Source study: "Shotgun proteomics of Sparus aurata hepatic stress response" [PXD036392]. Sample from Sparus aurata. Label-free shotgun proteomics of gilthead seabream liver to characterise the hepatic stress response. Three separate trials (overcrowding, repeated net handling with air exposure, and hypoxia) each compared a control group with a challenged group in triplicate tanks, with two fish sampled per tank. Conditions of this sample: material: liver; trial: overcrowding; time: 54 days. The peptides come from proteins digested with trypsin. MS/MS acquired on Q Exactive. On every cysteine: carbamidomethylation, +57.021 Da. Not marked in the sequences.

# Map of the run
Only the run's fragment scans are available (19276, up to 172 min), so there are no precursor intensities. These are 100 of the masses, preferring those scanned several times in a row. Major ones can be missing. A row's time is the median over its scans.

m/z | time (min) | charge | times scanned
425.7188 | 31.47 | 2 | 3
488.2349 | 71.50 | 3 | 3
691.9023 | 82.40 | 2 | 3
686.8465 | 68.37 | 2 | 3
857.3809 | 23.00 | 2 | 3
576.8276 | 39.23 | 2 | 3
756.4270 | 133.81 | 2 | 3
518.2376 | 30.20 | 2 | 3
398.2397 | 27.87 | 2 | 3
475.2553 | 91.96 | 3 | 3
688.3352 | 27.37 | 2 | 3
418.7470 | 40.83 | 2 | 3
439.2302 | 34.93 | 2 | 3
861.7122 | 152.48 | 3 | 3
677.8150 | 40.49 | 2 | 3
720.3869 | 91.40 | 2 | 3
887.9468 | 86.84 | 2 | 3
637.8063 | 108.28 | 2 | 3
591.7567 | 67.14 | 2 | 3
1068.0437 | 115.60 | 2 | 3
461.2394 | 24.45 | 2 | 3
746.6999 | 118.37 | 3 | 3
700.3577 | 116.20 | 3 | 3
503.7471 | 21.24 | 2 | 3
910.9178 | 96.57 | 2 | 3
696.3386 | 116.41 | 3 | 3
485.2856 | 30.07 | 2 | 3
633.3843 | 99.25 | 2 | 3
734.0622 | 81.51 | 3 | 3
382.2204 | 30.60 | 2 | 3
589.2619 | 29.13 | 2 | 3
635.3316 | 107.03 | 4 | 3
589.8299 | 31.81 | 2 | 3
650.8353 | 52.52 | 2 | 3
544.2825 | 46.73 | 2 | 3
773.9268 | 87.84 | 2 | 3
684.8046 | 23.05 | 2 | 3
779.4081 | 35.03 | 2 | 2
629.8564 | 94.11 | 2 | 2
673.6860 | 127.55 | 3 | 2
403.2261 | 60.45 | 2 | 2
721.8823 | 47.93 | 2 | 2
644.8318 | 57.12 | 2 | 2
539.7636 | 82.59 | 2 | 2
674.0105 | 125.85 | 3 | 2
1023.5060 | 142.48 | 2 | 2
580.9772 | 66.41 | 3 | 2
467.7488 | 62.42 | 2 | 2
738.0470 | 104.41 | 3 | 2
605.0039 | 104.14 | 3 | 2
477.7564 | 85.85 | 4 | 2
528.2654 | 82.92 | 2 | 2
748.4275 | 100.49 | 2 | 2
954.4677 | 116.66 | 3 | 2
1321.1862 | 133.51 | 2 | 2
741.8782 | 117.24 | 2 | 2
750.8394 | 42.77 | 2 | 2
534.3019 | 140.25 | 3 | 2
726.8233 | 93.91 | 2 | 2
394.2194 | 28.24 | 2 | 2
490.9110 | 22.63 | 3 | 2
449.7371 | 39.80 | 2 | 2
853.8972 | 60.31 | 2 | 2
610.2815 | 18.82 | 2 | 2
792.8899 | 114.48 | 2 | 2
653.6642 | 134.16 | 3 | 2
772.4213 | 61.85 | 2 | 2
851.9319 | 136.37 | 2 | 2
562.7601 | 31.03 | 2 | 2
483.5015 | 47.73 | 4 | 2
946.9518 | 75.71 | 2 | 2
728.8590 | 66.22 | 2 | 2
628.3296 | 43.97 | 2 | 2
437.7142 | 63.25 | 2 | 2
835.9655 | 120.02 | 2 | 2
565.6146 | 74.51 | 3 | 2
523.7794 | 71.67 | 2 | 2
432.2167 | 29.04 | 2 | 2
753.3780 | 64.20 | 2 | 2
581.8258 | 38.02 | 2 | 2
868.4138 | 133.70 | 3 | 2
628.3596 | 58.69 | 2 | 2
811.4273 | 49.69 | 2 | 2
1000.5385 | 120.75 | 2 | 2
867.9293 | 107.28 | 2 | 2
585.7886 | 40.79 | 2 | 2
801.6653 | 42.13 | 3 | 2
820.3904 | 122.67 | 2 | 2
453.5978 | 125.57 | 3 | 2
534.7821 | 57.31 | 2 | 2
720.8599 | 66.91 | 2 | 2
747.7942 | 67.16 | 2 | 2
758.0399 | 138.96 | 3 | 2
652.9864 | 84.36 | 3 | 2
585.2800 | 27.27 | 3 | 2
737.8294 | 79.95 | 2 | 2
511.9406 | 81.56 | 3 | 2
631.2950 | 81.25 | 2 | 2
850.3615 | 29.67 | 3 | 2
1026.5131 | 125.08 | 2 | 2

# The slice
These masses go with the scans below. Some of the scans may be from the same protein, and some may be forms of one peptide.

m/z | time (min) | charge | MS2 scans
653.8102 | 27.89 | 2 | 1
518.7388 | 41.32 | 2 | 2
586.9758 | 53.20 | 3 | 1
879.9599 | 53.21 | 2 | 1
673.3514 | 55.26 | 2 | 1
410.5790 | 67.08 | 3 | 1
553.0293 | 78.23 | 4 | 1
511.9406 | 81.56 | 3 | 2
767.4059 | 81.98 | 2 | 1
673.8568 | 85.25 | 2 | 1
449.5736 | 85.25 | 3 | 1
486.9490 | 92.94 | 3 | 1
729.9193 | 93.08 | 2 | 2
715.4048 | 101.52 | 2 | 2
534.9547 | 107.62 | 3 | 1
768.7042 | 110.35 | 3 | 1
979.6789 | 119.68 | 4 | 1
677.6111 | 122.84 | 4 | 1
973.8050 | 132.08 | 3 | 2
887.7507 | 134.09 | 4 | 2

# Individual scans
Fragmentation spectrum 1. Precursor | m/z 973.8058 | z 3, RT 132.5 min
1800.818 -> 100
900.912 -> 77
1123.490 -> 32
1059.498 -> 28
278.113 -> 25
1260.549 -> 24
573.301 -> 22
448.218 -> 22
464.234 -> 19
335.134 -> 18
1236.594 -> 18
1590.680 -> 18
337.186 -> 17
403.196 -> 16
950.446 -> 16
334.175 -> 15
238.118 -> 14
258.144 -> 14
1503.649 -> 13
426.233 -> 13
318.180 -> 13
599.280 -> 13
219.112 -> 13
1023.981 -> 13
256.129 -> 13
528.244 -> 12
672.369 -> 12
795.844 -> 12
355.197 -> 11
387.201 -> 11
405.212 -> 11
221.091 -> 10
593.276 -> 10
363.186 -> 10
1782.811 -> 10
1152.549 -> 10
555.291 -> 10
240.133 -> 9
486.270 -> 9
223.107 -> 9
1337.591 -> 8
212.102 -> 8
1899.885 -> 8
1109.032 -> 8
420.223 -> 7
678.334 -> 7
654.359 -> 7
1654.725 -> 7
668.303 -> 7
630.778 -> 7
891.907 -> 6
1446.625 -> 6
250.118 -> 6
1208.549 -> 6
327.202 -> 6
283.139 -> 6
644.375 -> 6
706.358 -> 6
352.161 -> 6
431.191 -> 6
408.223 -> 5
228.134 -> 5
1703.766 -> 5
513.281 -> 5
Interpretation: IGYNPASVAFVPISGWHGDNMLETSEK (very high)
From: Elongation factor 1-alpha (LOC115578802, A0A671YVJ2)
Fragment matches: y3+ +SEK = 363.186, y4+ +T = 464.234, y5+ +E = 593.276, y6+ +L = 706.358, y10+ = 1123.490, y11+ +H = 1260.549, y11++ = 630.778, y12+ +W = 1446.625, y13+ +G = 1503.649, y14+ +S = 1590.680, y14++ = 795.844, y15+ +I = 1703.766, y16+ +P = 1800.818, y16++ = 900.912, y17+ +V = 1899.885, y17++ = 950.446, y18++ +F = 1023.981, y19++ +A = 1059.498, y20++ +V = 1109.032, y21++ +S = 1152.549, y23++ +PA = 1236.594, b3+ +IGY = 334.175, b4+ +N = 448.218, y2-H2O+ = 258.144, y16-H2O+ = 1782.811, y16-H2O++ = 891.907, b4-NH3+ = 431.191, b5-NH3+ = 528.244, b6-NH3+ = 599.280, a4+ = 420.223, int. NP = 212.102, int. AF = 219.112, int. GY = 221.091, int. PAS-H2O = 238.118, int. YN-CO = 250.118, int. PAS = 256.129, int. YN = 278.113, int. NPA = 283.139, int. VAF = 318.180, int. GYN = 335.134, int. PASV = 355.197, int. SVAF = 405.212, int. PASVA = 426.233, int. PASVAF = 573.301, int. PISGWH = 678.334

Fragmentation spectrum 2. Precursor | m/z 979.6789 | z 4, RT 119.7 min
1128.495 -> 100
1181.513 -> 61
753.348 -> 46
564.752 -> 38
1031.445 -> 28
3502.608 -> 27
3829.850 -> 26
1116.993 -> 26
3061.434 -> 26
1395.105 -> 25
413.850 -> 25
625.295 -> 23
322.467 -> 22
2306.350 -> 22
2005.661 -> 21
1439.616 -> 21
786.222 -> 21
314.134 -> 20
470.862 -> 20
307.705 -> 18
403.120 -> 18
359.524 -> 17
Interpretation: ITAAEALAHSYFSQYHDPDDEPEAEPYDQSFESR (low)
From: mitogen-activated protein kinase (MAPK14, A0A671YQQ8), if the peptide is right
Fragment matches: y5+ = 625.295, y6+ +Q = 753.348, y8+ +YD = 1031.445, y9+ +P = 1128.495, y9++ = 564.752, b20++ = 1116.993, b21++ +E = 1181.513, y12-H2O+ = 1439.616

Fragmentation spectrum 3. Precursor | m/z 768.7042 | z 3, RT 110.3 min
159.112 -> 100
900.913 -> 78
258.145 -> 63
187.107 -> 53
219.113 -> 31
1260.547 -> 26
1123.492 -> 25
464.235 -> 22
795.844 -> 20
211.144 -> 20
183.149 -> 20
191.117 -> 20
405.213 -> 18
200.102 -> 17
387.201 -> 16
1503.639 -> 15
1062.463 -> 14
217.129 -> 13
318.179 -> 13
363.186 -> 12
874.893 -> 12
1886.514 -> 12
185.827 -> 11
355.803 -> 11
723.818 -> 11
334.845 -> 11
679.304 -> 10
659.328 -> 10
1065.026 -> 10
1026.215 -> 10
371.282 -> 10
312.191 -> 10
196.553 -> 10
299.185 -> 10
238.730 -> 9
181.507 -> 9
Compared with scan 1, the neutral mass is about 615.30 Da lighter. The peaks in common include scan 1's y3+, y4+, y10+, y11+, y13+, y14++ and y16++.
Interpretation: SVAFVPISGWHGDNMLETSEK (very high)
From: Elongation factor 1-alpha (LOC115578802, A0A671YVJ2)
Fragment matches: y3+ +SEK = 363.186, y4+ +T = 464.235, y10+ = 1123.492, y11+ +H = 1260.547, y12++ +W = 723.818, y13+ +G = 1503.639, y14++ +S = 795.844, y16++ +PI = 900.913, b2+ +SV = 187.107, b3+ +A = 258.145, b4+ +F = 405.213, b4-H2O+ = 387.201, a2+ = 159.112, int. PI-CO = 183.149, int. AF-CO = 191.117, int. PI = 211.144, int. AF = 219.113, int. VAF = 318.179

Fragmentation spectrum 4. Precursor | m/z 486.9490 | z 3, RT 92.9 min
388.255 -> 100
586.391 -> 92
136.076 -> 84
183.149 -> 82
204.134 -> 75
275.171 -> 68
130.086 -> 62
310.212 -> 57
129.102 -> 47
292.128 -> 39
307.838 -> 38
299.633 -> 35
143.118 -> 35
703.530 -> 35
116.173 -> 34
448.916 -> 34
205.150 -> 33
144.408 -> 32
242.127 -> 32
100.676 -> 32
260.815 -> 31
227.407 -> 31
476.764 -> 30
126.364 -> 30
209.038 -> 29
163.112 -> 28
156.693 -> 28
Interpretation: YQQSGVPLVVLAGK (high)
From: Cytoplasmic aconitate hydratase (ACO1, A0A671UBD4)
Fragment matches: y2+ +GK = 204.134, y3+ +A = 275.171, y4+ +L = 388.255, y6+ +VV = 586.391, b2+ +YQ = 292.128, y1-H2O+ = 129.102, y1-NH3+ = 130.086, int. VPL = 310.212, immonium Y = 136.076

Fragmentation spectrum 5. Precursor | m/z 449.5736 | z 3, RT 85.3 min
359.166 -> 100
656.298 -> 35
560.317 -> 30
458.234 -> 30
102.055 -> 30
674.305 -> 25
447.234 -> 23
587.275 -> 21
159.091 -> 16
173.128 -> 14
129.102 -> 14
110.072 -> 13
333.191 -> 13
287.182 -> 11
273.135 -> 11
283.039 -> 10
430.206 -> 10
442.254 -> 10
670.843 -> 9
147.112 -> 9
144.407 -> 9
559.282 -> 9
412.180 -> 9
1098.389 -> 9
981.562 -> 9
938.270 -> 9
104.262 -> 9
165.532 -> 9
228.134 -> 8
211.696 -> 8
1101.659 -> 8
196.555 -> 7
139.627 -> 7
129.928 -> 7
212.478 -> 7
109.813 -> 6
Interpretation: RSDVESILNWK (very high)
From: Cytoplasmic aconitate hydratase (ACO1, A0A671UBD4)
Fragment matches: y1+ +K = 147.112, y2+ +W = 333.191, y3+ +N = 447.234, y4+ +L = 560.317, b3+ +RSD = 359.166, b4+ +V = 458.234, b5+ +E = 587.275, b6+ +S = 674.305, y1-H2O+ = 129.102, y3-NH3+ = 430.206, b6-H2O+ = 656.298, a5+ = 559.282, int. LN = 228.134, immonium E = 102.055, immonium W = 159.091

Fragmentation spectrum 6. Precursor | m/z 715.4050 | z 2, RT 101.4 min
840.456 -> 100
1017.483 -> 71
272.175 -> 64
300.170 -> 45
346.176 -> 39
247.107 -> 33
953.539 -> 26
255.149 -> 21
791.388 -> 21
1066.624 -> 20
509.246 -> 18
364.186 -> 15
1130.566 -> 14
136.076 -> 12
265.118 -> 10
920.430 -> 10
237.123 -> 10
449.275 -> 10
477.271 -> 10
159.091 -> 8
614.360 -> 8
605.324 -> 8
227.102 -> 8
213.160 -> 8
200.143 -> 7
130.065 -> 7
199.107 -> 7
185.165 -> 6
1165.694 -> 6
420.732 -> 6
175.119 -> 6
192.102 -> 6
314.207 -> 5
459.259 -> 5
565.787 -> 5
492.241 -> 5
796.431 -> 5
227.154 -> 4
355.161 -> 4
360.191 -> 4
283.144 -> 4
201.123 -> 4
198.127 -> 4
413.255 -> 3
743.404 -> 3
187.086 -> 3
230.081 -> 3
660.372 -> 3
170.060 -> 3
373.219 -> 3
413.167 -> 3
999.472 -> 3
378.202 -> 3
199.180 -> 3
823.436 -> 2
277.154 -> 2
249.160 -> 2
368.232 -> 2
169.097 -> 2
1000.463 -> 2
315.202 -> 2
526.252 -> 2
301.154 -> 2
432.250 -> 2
Interpretation: YTVIIPEQLTPR (very high)
From: Cytoplasmic aconitate hydratase (ACO1, A0A671UBD4)
Fragment matches: y1+ +R = 175.119, y3+ +TP = 373.219, y5+ +QL = 614.360, y6+ +E = 743.404, y7+ +P = 840.456, y7++ = 420.732, y8+ +I = 953.539, y9+ +I = 1066.624, y10+ +V = 1165.694, b2+ +YT = 265.118, b3+ +V = 364.186, b4+ +I = 477.271, y7-NH3+ = 823.436, b2-H2O+ = 247.107, b3-H2O+ = 346.176, b4-H2O+ = 459.259, a2+ = 237.123, a4+ = 449.275, int. VI-CO = 185.165, int. TP = 199.107, int. TV = 201.123, int. VI = 213.160, int. PE = 227.102, int. TVI = 314.207, int. PEQ = 355.161, immonium Y = 136.076

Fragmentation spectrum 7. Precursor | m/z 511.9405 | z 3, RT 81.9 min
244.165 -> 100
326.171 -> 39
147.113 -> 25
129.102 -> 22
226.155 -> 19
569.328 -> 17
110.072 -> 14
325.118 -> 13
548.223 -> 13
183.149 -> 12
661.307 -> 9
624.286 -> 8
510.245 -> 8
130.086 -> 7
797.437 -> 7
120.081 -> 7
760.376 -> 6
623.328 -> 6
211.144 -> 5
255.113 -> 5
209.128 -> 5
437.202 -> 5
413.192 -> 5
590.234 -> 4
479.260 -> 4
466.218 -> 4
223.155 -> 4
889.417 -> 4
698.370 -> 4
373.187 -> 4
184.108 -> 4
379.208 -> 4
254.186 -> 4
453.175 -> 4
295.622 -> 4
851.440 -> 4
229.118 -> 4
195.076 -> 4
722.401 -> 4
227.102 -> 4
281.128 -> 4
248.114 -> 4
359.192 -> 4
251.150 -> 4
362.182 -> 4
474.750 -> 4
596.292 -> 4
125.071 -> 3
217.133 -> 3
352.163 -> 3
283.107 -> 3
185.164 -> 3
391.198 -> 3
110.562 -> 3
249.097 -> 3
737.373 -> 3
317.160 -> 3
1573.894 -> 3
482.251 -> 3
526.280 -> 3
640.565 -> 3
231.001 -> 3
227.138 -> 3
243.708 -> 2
Interpretation: NPFQHIVEPLDPK (very high)
From: Cytoplasmic aconitate hydratase (ACO1, A0A671UBD4)
Fragment matches: y1+ +K = 147.113, y2+ +P = 244.165, y3+ +D = 359.192, y5+ +PL = 569.328, y6+ +E = 698.370, y7+ +V = 797.437, b5+ = 624.286, b6+ +I = 737.373, y1-H2O+ = 129.102, y1-NH3+ = 130.086, y2-H2O+ = 226.155, y2-NH3+ = 227.138, b2-NH3+ = 195.076, a2+ = 184.108, a5+ = 596.292, int. PL-CO = 183.149, int. PL = 211.144, int. HI-CO = 223.155, int. EP = 227.102, int. VE = 229.118, int. HI = 251.150, int. VEP = 326.171, int. PFQ = 373.187, int. QHI = 379.208, int. FQH = 413.192, int. HIVE = 479.260, int. PFQH = 510.245, int. FQHI = 526.280, int. PFQHI = 623.328, int. PFQHIV = 722.401, immonium H = 110.072, immonium F = 120.081

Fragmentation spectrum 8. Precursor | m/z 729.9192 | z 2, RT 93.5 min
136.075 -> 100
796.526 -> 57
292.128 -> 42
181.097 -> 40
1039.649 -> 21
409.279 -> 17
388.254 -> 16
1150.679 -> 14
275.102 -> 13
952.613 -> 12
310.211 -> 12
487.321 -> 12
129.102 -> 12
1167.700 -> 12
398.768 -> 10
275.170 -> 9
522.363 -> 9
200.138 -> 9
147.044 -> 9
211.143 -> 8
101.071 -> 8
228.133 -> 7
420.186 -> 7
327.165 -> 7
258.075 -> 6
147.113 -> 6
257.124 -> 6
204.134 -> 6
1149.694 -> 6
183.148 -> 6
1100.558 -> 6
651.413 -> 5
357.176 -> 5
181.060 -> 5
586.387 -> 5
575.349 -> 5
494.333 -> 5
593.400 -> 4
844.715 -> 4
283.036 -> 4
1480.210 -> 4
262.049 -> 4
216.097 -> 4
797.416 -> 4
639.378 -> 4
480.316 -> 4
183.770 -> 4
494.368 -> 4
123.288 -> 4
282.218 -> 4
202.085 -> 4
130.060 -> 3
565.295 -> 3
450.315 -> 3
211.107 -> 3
The same neutral mass as scan 4, in a different charge state. Recurring here: that scan's b2+, y2+, y3+, y4+ and y6+.
Interpretation: YQQSGVPLVVLAGK (very high)
From: Cytoplasmic aconitate hydratase (ACO1, A0A671UBD4)
Fragment matches: y1+ +K = 147.113, y2+ +G = 204.134, y3+ +A = 275.170, y4+ +L = 388.254, y5+ +V = 487.321, y6+ +V = 586.387, y8+ +PL = 796.526, y8++ = 398.768, y10+ +GV = 952.613, y11+ +S = 1039.649, y12+ +Q = 1167.700, b2+ +YQ = 292.128, b3+ +Q = 420.186, y1-H2O+ = 129.102, y12-H2O+ = 1149.694, y12-NH3+ = 1150.679, y12-H2O++ = 575.349, y13-H2O++ = 639.378, b2-NH3+ = 275.102, int. PL-CO = 183.148, int. PL = 211.143, int. QS = 216.097, int. QQ = 257.124, int. VPL = 310.211, int. VPLV = 409.279, int. PLVVL = 522.363, int. PLVVLA = 593.400, immonium Q = 101.071, immonium Y = 136.075

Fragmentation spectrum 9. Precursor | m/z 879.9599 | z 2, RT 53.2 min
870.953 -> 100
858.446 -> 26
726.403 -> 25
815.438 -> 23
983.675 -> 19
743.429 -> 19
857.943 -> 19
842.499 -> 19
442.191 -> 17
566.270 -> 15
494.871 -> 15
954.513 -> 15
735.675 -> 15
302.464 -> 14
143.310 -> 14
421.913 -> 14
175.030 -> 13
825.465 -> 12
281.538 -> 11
Interpretation: ETQTQTVEVPFRPAR (low)
From: Cytoplasmic aconitate hydratase (ACO1, A0A671UBD4), if the peptide is right
Fragment matches: y6+ = 743.429, y7+ +V = 842.499, y14++ = 815.438, y6-NH3+ = 726.403, y7-NH3+ = 825.465, y8-NH3+ = 954.513, b4-H2O+ = 442.191, prec-H2O++ = 870.953

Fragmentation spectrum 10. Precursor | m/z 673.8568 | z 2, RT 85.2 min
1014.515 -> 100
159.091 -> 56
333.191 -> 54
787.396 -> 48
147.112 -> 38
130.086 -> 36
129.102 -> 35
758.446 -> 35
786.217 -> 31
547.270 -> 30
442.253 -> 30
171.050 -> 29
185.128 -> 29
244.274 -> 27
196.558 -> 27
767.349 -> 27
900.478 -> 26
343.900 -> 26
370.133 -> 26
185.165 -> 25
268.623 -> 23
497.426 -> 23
Interpretation: RSDVESILNWK (high)
From: Cytoplasmic aconitate hydratase (ACO1, A0A671UBD4)
Fragment matches: y1+ +K = 147.112, y2+ +W = 333.191, b7+ = 787.396, b8+ +L = 900.478, b9+ +N = 1014.515, y1-H2O+ = 129.102, y1-NH3+ = 130.086, immonium W = 159.091

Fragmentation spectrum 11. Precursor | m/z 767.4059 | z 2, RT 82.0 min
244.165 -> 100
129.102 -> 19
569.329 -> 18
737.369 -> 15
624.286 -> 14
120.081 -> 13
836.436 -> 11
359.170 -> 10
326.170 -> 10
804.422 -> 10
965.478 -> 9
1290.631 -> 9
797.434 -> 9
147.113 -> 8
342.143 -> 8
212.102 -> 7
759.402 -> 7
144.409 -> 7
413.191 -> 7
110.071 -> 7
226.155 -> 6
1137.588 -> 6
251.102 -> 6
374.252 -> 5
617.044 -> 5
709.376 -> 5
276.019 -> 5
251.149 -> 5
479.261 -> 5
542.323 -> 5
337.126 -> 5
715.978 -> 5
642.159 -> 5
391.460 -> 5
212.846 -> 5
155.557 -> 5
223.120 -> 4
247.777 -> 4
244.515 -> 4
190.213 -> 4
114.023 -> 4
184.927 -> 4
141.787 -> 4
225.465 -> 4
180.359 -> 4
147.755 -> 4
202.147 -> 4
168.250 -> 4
The same neutral mass as scan 7, in a different charge state and at about the same time. Shared peaks include that scan's b5+, b6+, y1+, y2+, y5+ and y7+.
Interpretation: NPFQHIVEPLDPK (very high)
From: Cytoplasmic aconitate hydratase (ACO1, A0A671UBD4)
Fragment matches: y1+ +K = 147.113, y2+ +P = 244.165, y5+ +PLD = 569.329, y7+ +VE = 797.434, b2+ +NP = 212.102, b3+ +F = 359.170, b5+ +QH = 624.286, b6+ +I = 737.369, b7+ +V = 836.436, b8+ +E = 965.478, b11+ +PLD = 1290.631, y1-H2O+ = 129.102, y2-H2O+ = 226.155, b3-NH3+ = 342.143, a6+ = 709.376, int. HI = 251.149, int. VEP = 326.170, int. FQH = 413.191, int. HIVE = 479.261, immonium H = 110.071, immonium F = 120.081

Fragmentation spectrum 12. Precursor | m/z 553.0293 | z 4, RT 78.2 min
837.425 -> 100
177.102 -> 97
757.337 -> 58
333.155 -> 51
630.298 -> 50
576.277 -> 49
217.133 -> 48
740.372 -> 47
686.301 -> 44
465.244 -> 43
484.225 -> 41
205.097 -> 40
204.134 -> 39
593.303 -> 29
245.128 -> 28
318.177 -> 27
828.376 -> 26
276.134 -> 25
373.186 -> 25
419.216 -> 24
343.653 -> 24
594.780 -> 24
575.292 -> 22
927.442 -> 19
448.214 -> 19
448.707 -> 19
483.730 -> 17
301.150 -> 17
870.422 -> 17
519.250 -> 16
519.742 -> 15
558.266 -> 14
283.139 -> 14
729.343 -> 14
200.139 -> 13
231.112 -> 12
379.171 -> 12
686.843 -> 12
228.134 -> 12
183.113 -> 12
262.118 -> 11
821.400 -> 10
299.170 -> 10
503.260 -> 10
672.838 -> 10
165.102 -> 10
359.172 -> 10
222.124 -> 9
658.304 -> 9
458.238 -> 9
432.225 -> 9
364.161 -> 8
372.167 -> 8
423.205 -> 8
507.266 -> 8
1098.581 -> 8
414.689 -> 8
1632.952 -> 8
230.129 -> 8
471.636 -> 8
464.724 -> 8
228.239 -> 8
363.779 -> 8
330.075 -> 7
Interpretation: GFQVAPEHHNAAIPFQFNGK (very high)
From: Cytoplasmic aconitate hydratase (ACO1, A0A671UBD4)
Fragment matches: y2+ +GK = 204.134, y3+ +N = 318.177, y4+ +F = 465.244, y5+ +Q = 593.303, y6+ +F = 740.372, y7+ +P = 837.425, y7++ = 419.216, b2+ +GF = 205.097, b3+ +Q = 333.155, b4+ +V = 432.225, b5+ +A = 503.260, b11++ = 594.780, b12++ +A = 630.298, b13++ +I = 686.843, y3-NH3+ = 301.150, y4-NH3+ = 448.214, y5-NH3+ = 576.277, a2+ = 177.102, int. QV-CO = 200.139, int. PF-CO = 217.133, int. QV = 228.134, int. PF = 245.128, int. FN = 262.118, int. FQ = 276.134, int. QVA = 299.170, int. PEH = 364.161, int. PFQ = 373.186, int. FQF = 423.205, int. PEHHNA = 686.301

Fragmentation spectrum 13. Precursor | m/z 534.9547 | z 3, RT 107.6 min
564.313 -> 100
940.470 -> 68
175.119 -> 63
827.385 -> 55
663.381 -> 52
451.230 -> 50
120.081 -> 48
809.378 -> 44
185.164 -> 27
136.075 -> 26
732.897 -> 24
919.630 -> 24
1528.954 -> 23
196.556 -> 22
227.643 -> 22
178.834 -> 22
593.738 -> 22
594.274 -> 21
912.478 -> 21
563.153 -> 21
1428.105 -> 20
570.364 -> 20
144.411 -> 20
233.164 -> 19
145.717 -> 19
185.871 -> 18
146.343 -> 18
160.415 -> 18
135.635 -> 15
Interpretation: DRPIEESLVLFER (high)
From: Glutamine--tRNA ligase (QARS1, A0A671WX03)
Fragment matches: y1+ +R = 175.119, y3+ +FE = 451.230, y4+ +L = 564.313, y5+ +V = 663.381, b7+ = 827.385, b8+ +L = 940.470, b7-H2O+ = 809.378, a8+ = 912.478, immonium F = 120.081

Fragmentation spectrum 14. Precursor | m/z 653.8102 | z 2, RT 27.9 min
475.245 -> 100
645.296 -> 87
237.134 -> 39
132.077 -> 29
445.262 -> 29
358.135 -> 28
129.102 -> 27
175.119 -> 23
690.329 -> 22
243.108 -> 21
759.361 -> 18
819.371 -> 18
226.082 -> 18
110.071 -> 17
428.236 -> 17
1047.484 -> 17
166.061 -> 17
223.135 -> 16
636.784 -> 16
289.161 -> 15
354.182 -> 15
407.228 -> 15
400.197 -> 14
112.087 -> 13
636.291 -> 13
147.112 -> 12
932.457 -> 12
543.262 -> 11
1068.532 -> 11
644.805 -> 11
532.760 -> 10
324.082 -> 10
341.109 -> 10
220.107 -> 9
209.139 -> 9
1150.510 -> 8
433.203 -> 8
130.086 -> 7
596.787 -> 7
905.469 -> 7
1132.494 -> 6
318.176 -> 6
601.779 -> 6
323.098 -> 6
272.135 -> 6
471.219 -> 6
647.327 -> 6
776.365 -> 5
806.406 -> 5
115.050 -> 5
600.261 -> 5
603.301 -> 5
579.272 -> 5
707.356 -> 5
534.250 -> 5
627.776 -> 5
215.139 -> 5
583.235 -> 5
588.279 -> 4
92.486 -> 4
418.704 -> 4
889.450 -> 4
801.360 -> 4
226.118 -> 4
Interpretation: NQDLEFDRNR (very high)
From: Cytoplasmic aconitate hydratase (ACO1, A0A671UBD4)
Fragment matches: y1+ +R = 175.119, y2+ +N = 289.161, y3+ +R = 445.262, y5+ +FD = 707.356, y5++ = 354.182, y6++ +E = 418.704, y7++ +L = 475.245, y8++ +D = 532.760, y9++ +Q = 596.787, b2+ +NQ = 243.108, b3+ +D = 358.135, b4+ +L = 471.219, b5+ +E = 600.261, b9+ = 1132.494, y2-NH3+ = 272.135, y3-NH3+ = 428.236, y4-NH3+ = 543.262, y5-NH3+ = 690.329, y6-NH3+ = 819.371, y7-NH3+ = 932.457, y8-NH3+ = 1047.484, y9-NH3++ = 588.279, b2-NH3+ = 226.082, b3-NH3+ = 341.109, b5-NH3+ = 583.235, prec-H2O++ = 644.805, prec-NH3++ = 645.296, immonium R-NH3 = 112.087

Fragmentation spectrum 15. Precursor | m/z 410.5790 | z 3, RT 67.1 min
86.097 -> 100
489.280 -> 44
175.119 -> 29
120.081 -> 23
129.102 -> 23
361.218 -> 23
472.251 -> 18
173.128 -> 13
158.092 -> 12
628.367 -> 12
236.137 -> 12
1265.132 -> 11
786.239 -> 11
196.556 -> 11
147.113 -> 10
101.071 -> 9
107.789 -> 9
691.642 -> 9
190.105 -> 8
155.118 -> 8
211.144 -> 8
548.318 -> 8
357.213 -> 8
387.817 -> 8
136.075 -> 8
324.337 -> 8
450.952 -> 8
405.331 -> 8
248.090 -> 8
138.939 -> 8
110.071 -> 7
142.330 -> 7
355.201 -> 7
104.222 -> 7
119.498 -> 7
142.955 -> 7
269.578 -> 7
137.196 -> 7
Interpretation: KLDLASLQSVR (very high)
From: Retinol dehydrogenase 12-like (LOC115587217, A0A671XJT4)
Fragment matches: y1+ +R = 175.119, y3+ +SV = 361.218, y4+ +Q = 489.280, b3+ +KLD = 357.213, b6+ +LAS = 628.367, y1-NH3+ = 158.092, y4-NH3+ = 472.251, y4-H2O++ = 236.137, immonium L/I = 86.097, immonium Q = 101.071

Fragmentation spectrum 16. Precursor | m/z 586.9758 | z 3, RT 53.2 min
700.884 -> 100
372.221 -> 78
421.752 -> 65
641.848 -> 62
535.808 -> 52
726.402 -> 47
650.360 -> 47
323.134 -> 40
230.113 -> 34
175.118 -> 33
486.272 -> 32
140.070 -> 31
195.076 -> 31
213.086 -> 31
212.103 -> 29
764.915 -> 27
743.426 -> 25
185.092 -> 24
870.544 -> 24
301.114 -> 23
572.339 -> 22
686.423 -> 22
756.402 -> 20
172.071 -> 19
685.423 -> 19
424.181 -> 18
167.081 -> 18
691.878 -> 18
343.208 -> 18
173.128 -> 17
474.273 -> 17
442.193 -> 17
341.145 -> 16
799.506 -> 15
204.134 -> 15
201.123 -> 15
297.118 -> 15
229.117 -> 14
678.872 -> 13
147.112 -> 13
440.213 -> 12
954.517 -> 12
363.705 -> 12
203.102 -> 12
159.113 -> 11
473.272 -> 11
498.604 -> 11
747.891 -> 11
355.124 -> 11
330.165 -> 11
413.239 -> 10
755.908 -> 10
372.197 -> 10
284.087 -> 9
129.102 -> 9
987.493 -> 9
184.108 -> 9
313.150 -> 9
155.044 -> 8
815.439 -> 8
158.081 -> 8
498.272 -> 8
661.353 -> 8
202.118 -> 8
Interpretation: ETQTQTVEVPFRPAR (very high)
From: Cytoplasmic aconitate hydratase (ACO1, A0A671UBD4)
Fragment matches: y1+ +R = 175.118, y3+ +PA = 343.208, y6+ +PFR = 743.426, y6++ = 372.221, y7++ +V = 421.752, y8++ +E = 486.272, y9++ +V = 535.808, y11++ +QT = 650.360, y12++ +T = 700.884, y13++ +Q = 764.915, y14++ +T = 815.439, y6-NH3+ = 726.402, y6-NH3++ = 363.705, y7-NH3++ = 413.239, y8-NH3+ = 954.517, y11-NH3++ = 641.848, y12-H2O++ = 691.878, y13-H2O++ = 755.908, y13-NH3++ = 756.402, b2-H2O+ = 213.086, b3-H2O+ = 341.145, b4-H2O+ = 442.193, a2+ = 203.102, int. TV-CO = 173.128, int. TV = 201.123, int. TQ-CO = 202.118, int. TQ-H2O = 212.103, int. VE = 229.117, int. TQ = 230.113, int. TVE = 330.165

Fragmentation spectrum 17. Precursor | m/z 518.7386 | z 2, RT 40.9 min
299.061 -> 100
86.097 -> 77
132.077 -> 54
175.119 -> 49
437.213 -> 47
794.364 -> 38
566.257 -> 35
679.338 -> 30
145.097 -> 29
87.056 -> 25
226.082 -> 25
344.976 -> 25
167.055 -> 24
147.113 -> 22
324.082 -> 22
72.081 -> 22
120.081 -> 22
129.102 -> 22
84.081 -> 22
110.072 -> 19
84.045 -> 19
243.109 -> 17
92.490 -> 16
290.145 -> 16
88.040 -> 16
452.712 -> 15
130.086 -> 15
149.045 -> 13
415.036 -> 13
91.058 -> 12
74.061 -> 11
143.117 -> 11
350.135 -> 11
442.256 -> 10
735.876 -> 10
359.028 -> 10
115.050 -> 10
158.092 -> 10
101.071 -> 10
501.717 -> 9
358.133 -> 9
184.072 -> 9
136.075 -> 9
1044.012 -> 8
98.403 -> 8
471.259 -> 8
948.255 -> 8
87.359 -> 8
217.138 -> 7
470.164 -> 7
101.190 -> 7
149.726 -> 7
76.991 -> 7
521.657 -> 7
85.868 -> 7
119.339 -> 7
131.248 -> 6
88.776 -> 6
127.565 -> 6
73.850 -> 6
Against scan 14, this peptide measures about 270.14 Da lighter. Recurring here: that scan's b2+, b3+ and y1+. Moved by the same mass: that scan's y5+ to 437.213 (y3+ here).
Interpretation: NQDLEFDR (very high)
From: Cytoplasmic aconitate hydratase (ACO1, A0A671UBD4)
Fragment matches: y1+ +R = 175.119, y2+ +D = 290.145, y3+ +F = 437.213, y4+ +E = 566.257, y5+ +L = 679.338, y6+ +D = 794.364, b2+ +NQ = 243.109, b3+ +D = 358.133, y1-NH3+ = 158.092, y7-H2O++ = 452.712, b2-NH3+ = 226.082, a1+ = 87.056, immonium E-H2O = 84.045, immonium L/I = 86.097, immonium D = 88.040, immonium Q = 101.071, immonium F = 120.081

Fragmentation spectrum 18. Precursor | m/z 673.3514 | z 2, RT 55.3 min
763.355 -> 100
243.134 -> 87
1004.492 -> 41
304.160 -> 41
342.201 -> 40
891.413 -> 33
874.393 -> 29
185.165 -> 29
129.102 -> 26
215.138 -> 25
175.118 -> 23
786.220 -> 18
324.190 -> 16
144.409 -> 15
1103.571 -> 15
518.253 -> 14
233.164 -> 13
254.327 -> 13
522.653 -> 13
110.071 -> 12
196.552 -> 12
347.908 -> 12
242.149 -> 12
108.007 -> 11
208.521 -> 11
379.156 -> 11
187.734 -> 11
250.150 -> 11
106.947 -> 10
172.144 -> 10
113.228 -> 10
Interpretation: ELVLQGSTVDER (very high)
From: Leucine rich repeat containing 47 (LRRC47, A0A671U3E4)
Fragment matches: y1+ +R = 175.118, y2+ +E = 304.160, y4+ +VD = 518.253, y7+ +GST = 763.355, y8+ +Q = 891.413, y9+ +L = 1004.492, y10+ +V = 1103.571, b2+ +EL = 243.134, b3+ +V = 342.201, y8-NH3+ = 874.393, b3-H2O+ = 324.190, a2+ = 215.138, int. LQ = 242.149

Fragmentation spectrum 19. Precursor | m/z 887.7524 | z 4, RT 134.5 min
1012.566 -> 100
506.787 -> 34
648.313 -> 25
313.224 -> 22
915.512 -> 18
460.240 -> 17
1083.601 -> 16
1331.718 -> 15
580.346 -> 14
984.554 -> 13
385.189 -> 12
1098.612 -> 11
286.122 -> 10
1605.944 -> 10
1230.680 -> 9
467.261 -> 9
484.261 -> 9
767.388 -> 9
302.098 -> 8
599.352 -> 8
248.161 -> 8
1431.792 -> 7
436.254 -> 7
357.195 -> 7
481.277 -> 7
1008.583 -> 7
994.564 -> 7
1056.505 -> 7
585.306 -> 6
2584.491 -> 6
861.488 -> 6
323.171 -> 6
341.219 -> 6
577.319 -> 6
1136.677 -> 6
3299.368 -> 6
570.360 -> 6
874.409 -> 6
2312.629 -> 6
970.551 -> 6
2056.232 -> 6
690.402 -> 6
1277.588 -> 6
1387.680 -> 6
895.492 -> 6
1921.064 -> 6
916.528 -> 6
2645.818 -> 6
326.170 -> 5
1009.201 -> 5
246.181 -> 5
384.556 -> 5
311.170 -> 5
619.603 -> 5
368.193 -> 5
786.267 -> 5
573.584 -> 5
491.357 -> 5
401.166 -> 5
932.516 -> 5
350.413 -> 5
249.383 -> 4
Interpretation: IGGIGTVPVGRVETGVLKPGMVVTFAPPQLTTEVK (high)
From: Elongation factor 1-alpha (LOC115578802, A0A671YVJ2)
Fragment matches: y2+ +VK = 246.181, y5+ +TTE = 577.319, y6+ +L = 690.402, y8+ +PQ = 915.512, y9+ +P = 1012.566, y9++ = 506.787, y10+ +A = 1083.601, y11+ +F = 1230.680, y12+ +T = 1331.718, b4+ = 341.219, b17+ = 1605.944, y9-H2O+ = 994.564, b6-H2O+ = 481.277, b7-H2O+ = 580.346, a4+ = 313.224, int. PGM = 286.122, int. PPQ = 323.171, int. PGMV = 385.189, int. PPQL = 436.254, int. PGMVV = 484.261, int. PGMVVT = 585.306

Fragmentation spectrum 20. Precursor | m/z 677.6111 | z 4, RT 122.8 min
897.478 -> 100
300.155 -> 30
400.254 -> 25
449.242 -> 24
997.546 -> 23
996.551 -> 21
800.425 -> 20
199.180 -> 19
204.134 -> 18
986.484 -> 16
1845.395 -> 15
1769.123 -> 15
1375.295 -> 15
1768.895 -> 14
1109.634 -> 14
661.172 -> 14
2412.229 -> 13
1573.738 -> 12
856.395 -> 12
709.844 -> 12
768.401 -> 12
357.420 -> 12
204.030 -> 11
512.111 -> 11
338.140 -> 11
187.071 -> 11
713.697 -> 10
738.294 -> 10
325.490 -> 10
Interpretation: KEGNANGTTLLEALDAIVPPSRPTDK (low)
From: Elongation factor 1-alpha (LOC115578802, A0A671YVJ2), if the peptide is right
Fragment matches: y7+ = 800.425, y8+ +P = 897.478, y8++ = 449.242, y9+ +V = 996.551, y10+ +I = 1109.634, b10+ = 986.484, y5-NH3++ = 300.155, int. EG = 187.071, y9+ isotope = 997.546

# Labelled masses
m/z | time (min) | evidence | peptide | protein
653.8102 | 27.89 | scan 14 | NQDLEFDRNR | ACO1
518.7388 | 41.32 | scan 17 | NQDLEFDR | ACO1
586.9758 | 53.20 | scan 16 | ETQTQTVEVPFRPAR | ACO1
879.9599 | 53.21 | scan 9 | ETQTQTVEVPFRPAR (uncertain) | ACO1, if the peptide is right
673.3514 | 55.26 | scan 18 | ELVLQGSTVDER | LRRC47
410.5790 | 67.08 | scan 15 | KLDLASLQSVR | Retinol dehydrogenase 12-like (A0A671XJT4)
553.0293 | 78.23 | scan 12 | GFQVAPEHHNAAIPFQFNGK | ACO1
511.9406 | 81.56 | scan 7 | NPFQHIVEPLDPK | ACO1
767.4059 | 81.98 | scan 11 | NPFQHIVEPLDPK | ACO1
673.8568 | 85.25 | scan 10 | RSDVESILNWK | ACO1
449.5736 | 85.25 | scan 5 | RSDVESILNWK | ACO1
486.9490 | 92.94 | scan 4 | YQQSGVPLVVLAGK | ACO1
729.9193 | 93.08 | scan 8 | YQQSGVPLVVLAGK | ACO1
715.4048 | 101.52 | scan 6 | YTVIIPEQLTPR | ACO1
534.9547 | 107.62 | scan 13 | DRPIEESLVLFER | QARS1
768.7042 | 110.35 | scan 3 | SVAFVPISGWHGDNMLETSEK | Elongation factor 1-alpha (A0A671YVJ2)
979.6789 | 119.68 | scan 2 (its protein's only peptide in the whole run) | ITAAEALAHSYFSQYHDPDDEPEAEPYDQSFESR (uncertain) | MAPK14, if the peptide is right (rests on one peptide)
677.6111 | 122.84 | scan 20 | KEGNANGTTLLEALDAIVPPSRPTDK (uncertain) | Elongation factor 1-alpha (A0A671YVJ2), if the peptide is right
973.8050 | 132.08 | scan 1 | IGYNPASVAFVPISGWHGDNMLETSEK | Elongation factor 1-alpha (A0A671YVJ2)
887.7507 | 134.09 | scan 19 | IGGIGTVPVGRVETGVLKPGMVVTFAPPQLTTEVK | Elongation factor 1-alpha (A0A671YVJ2)

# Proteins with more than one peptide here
- Scans 1, 3 and 19: 3 peptides of Elongation factor 1-alpha (LOC115578802, A0A671YVJ2). These scans cover residues 181-207 and 256-290 of its 462 residues. Scan 20 may belong here too.
- Scans 4, 5, 6, 7, 8, 10, 11, 12, 14, 16 and 17: 8 peptides of Cytoplasmic aconitate hydratase (ACO1, A0A671UBD4). These scans cover residues 16-28, 70-95, 155-164, 414-433, 772-785 and 848-859 of its 903 residues. Scan 9 may belong here too.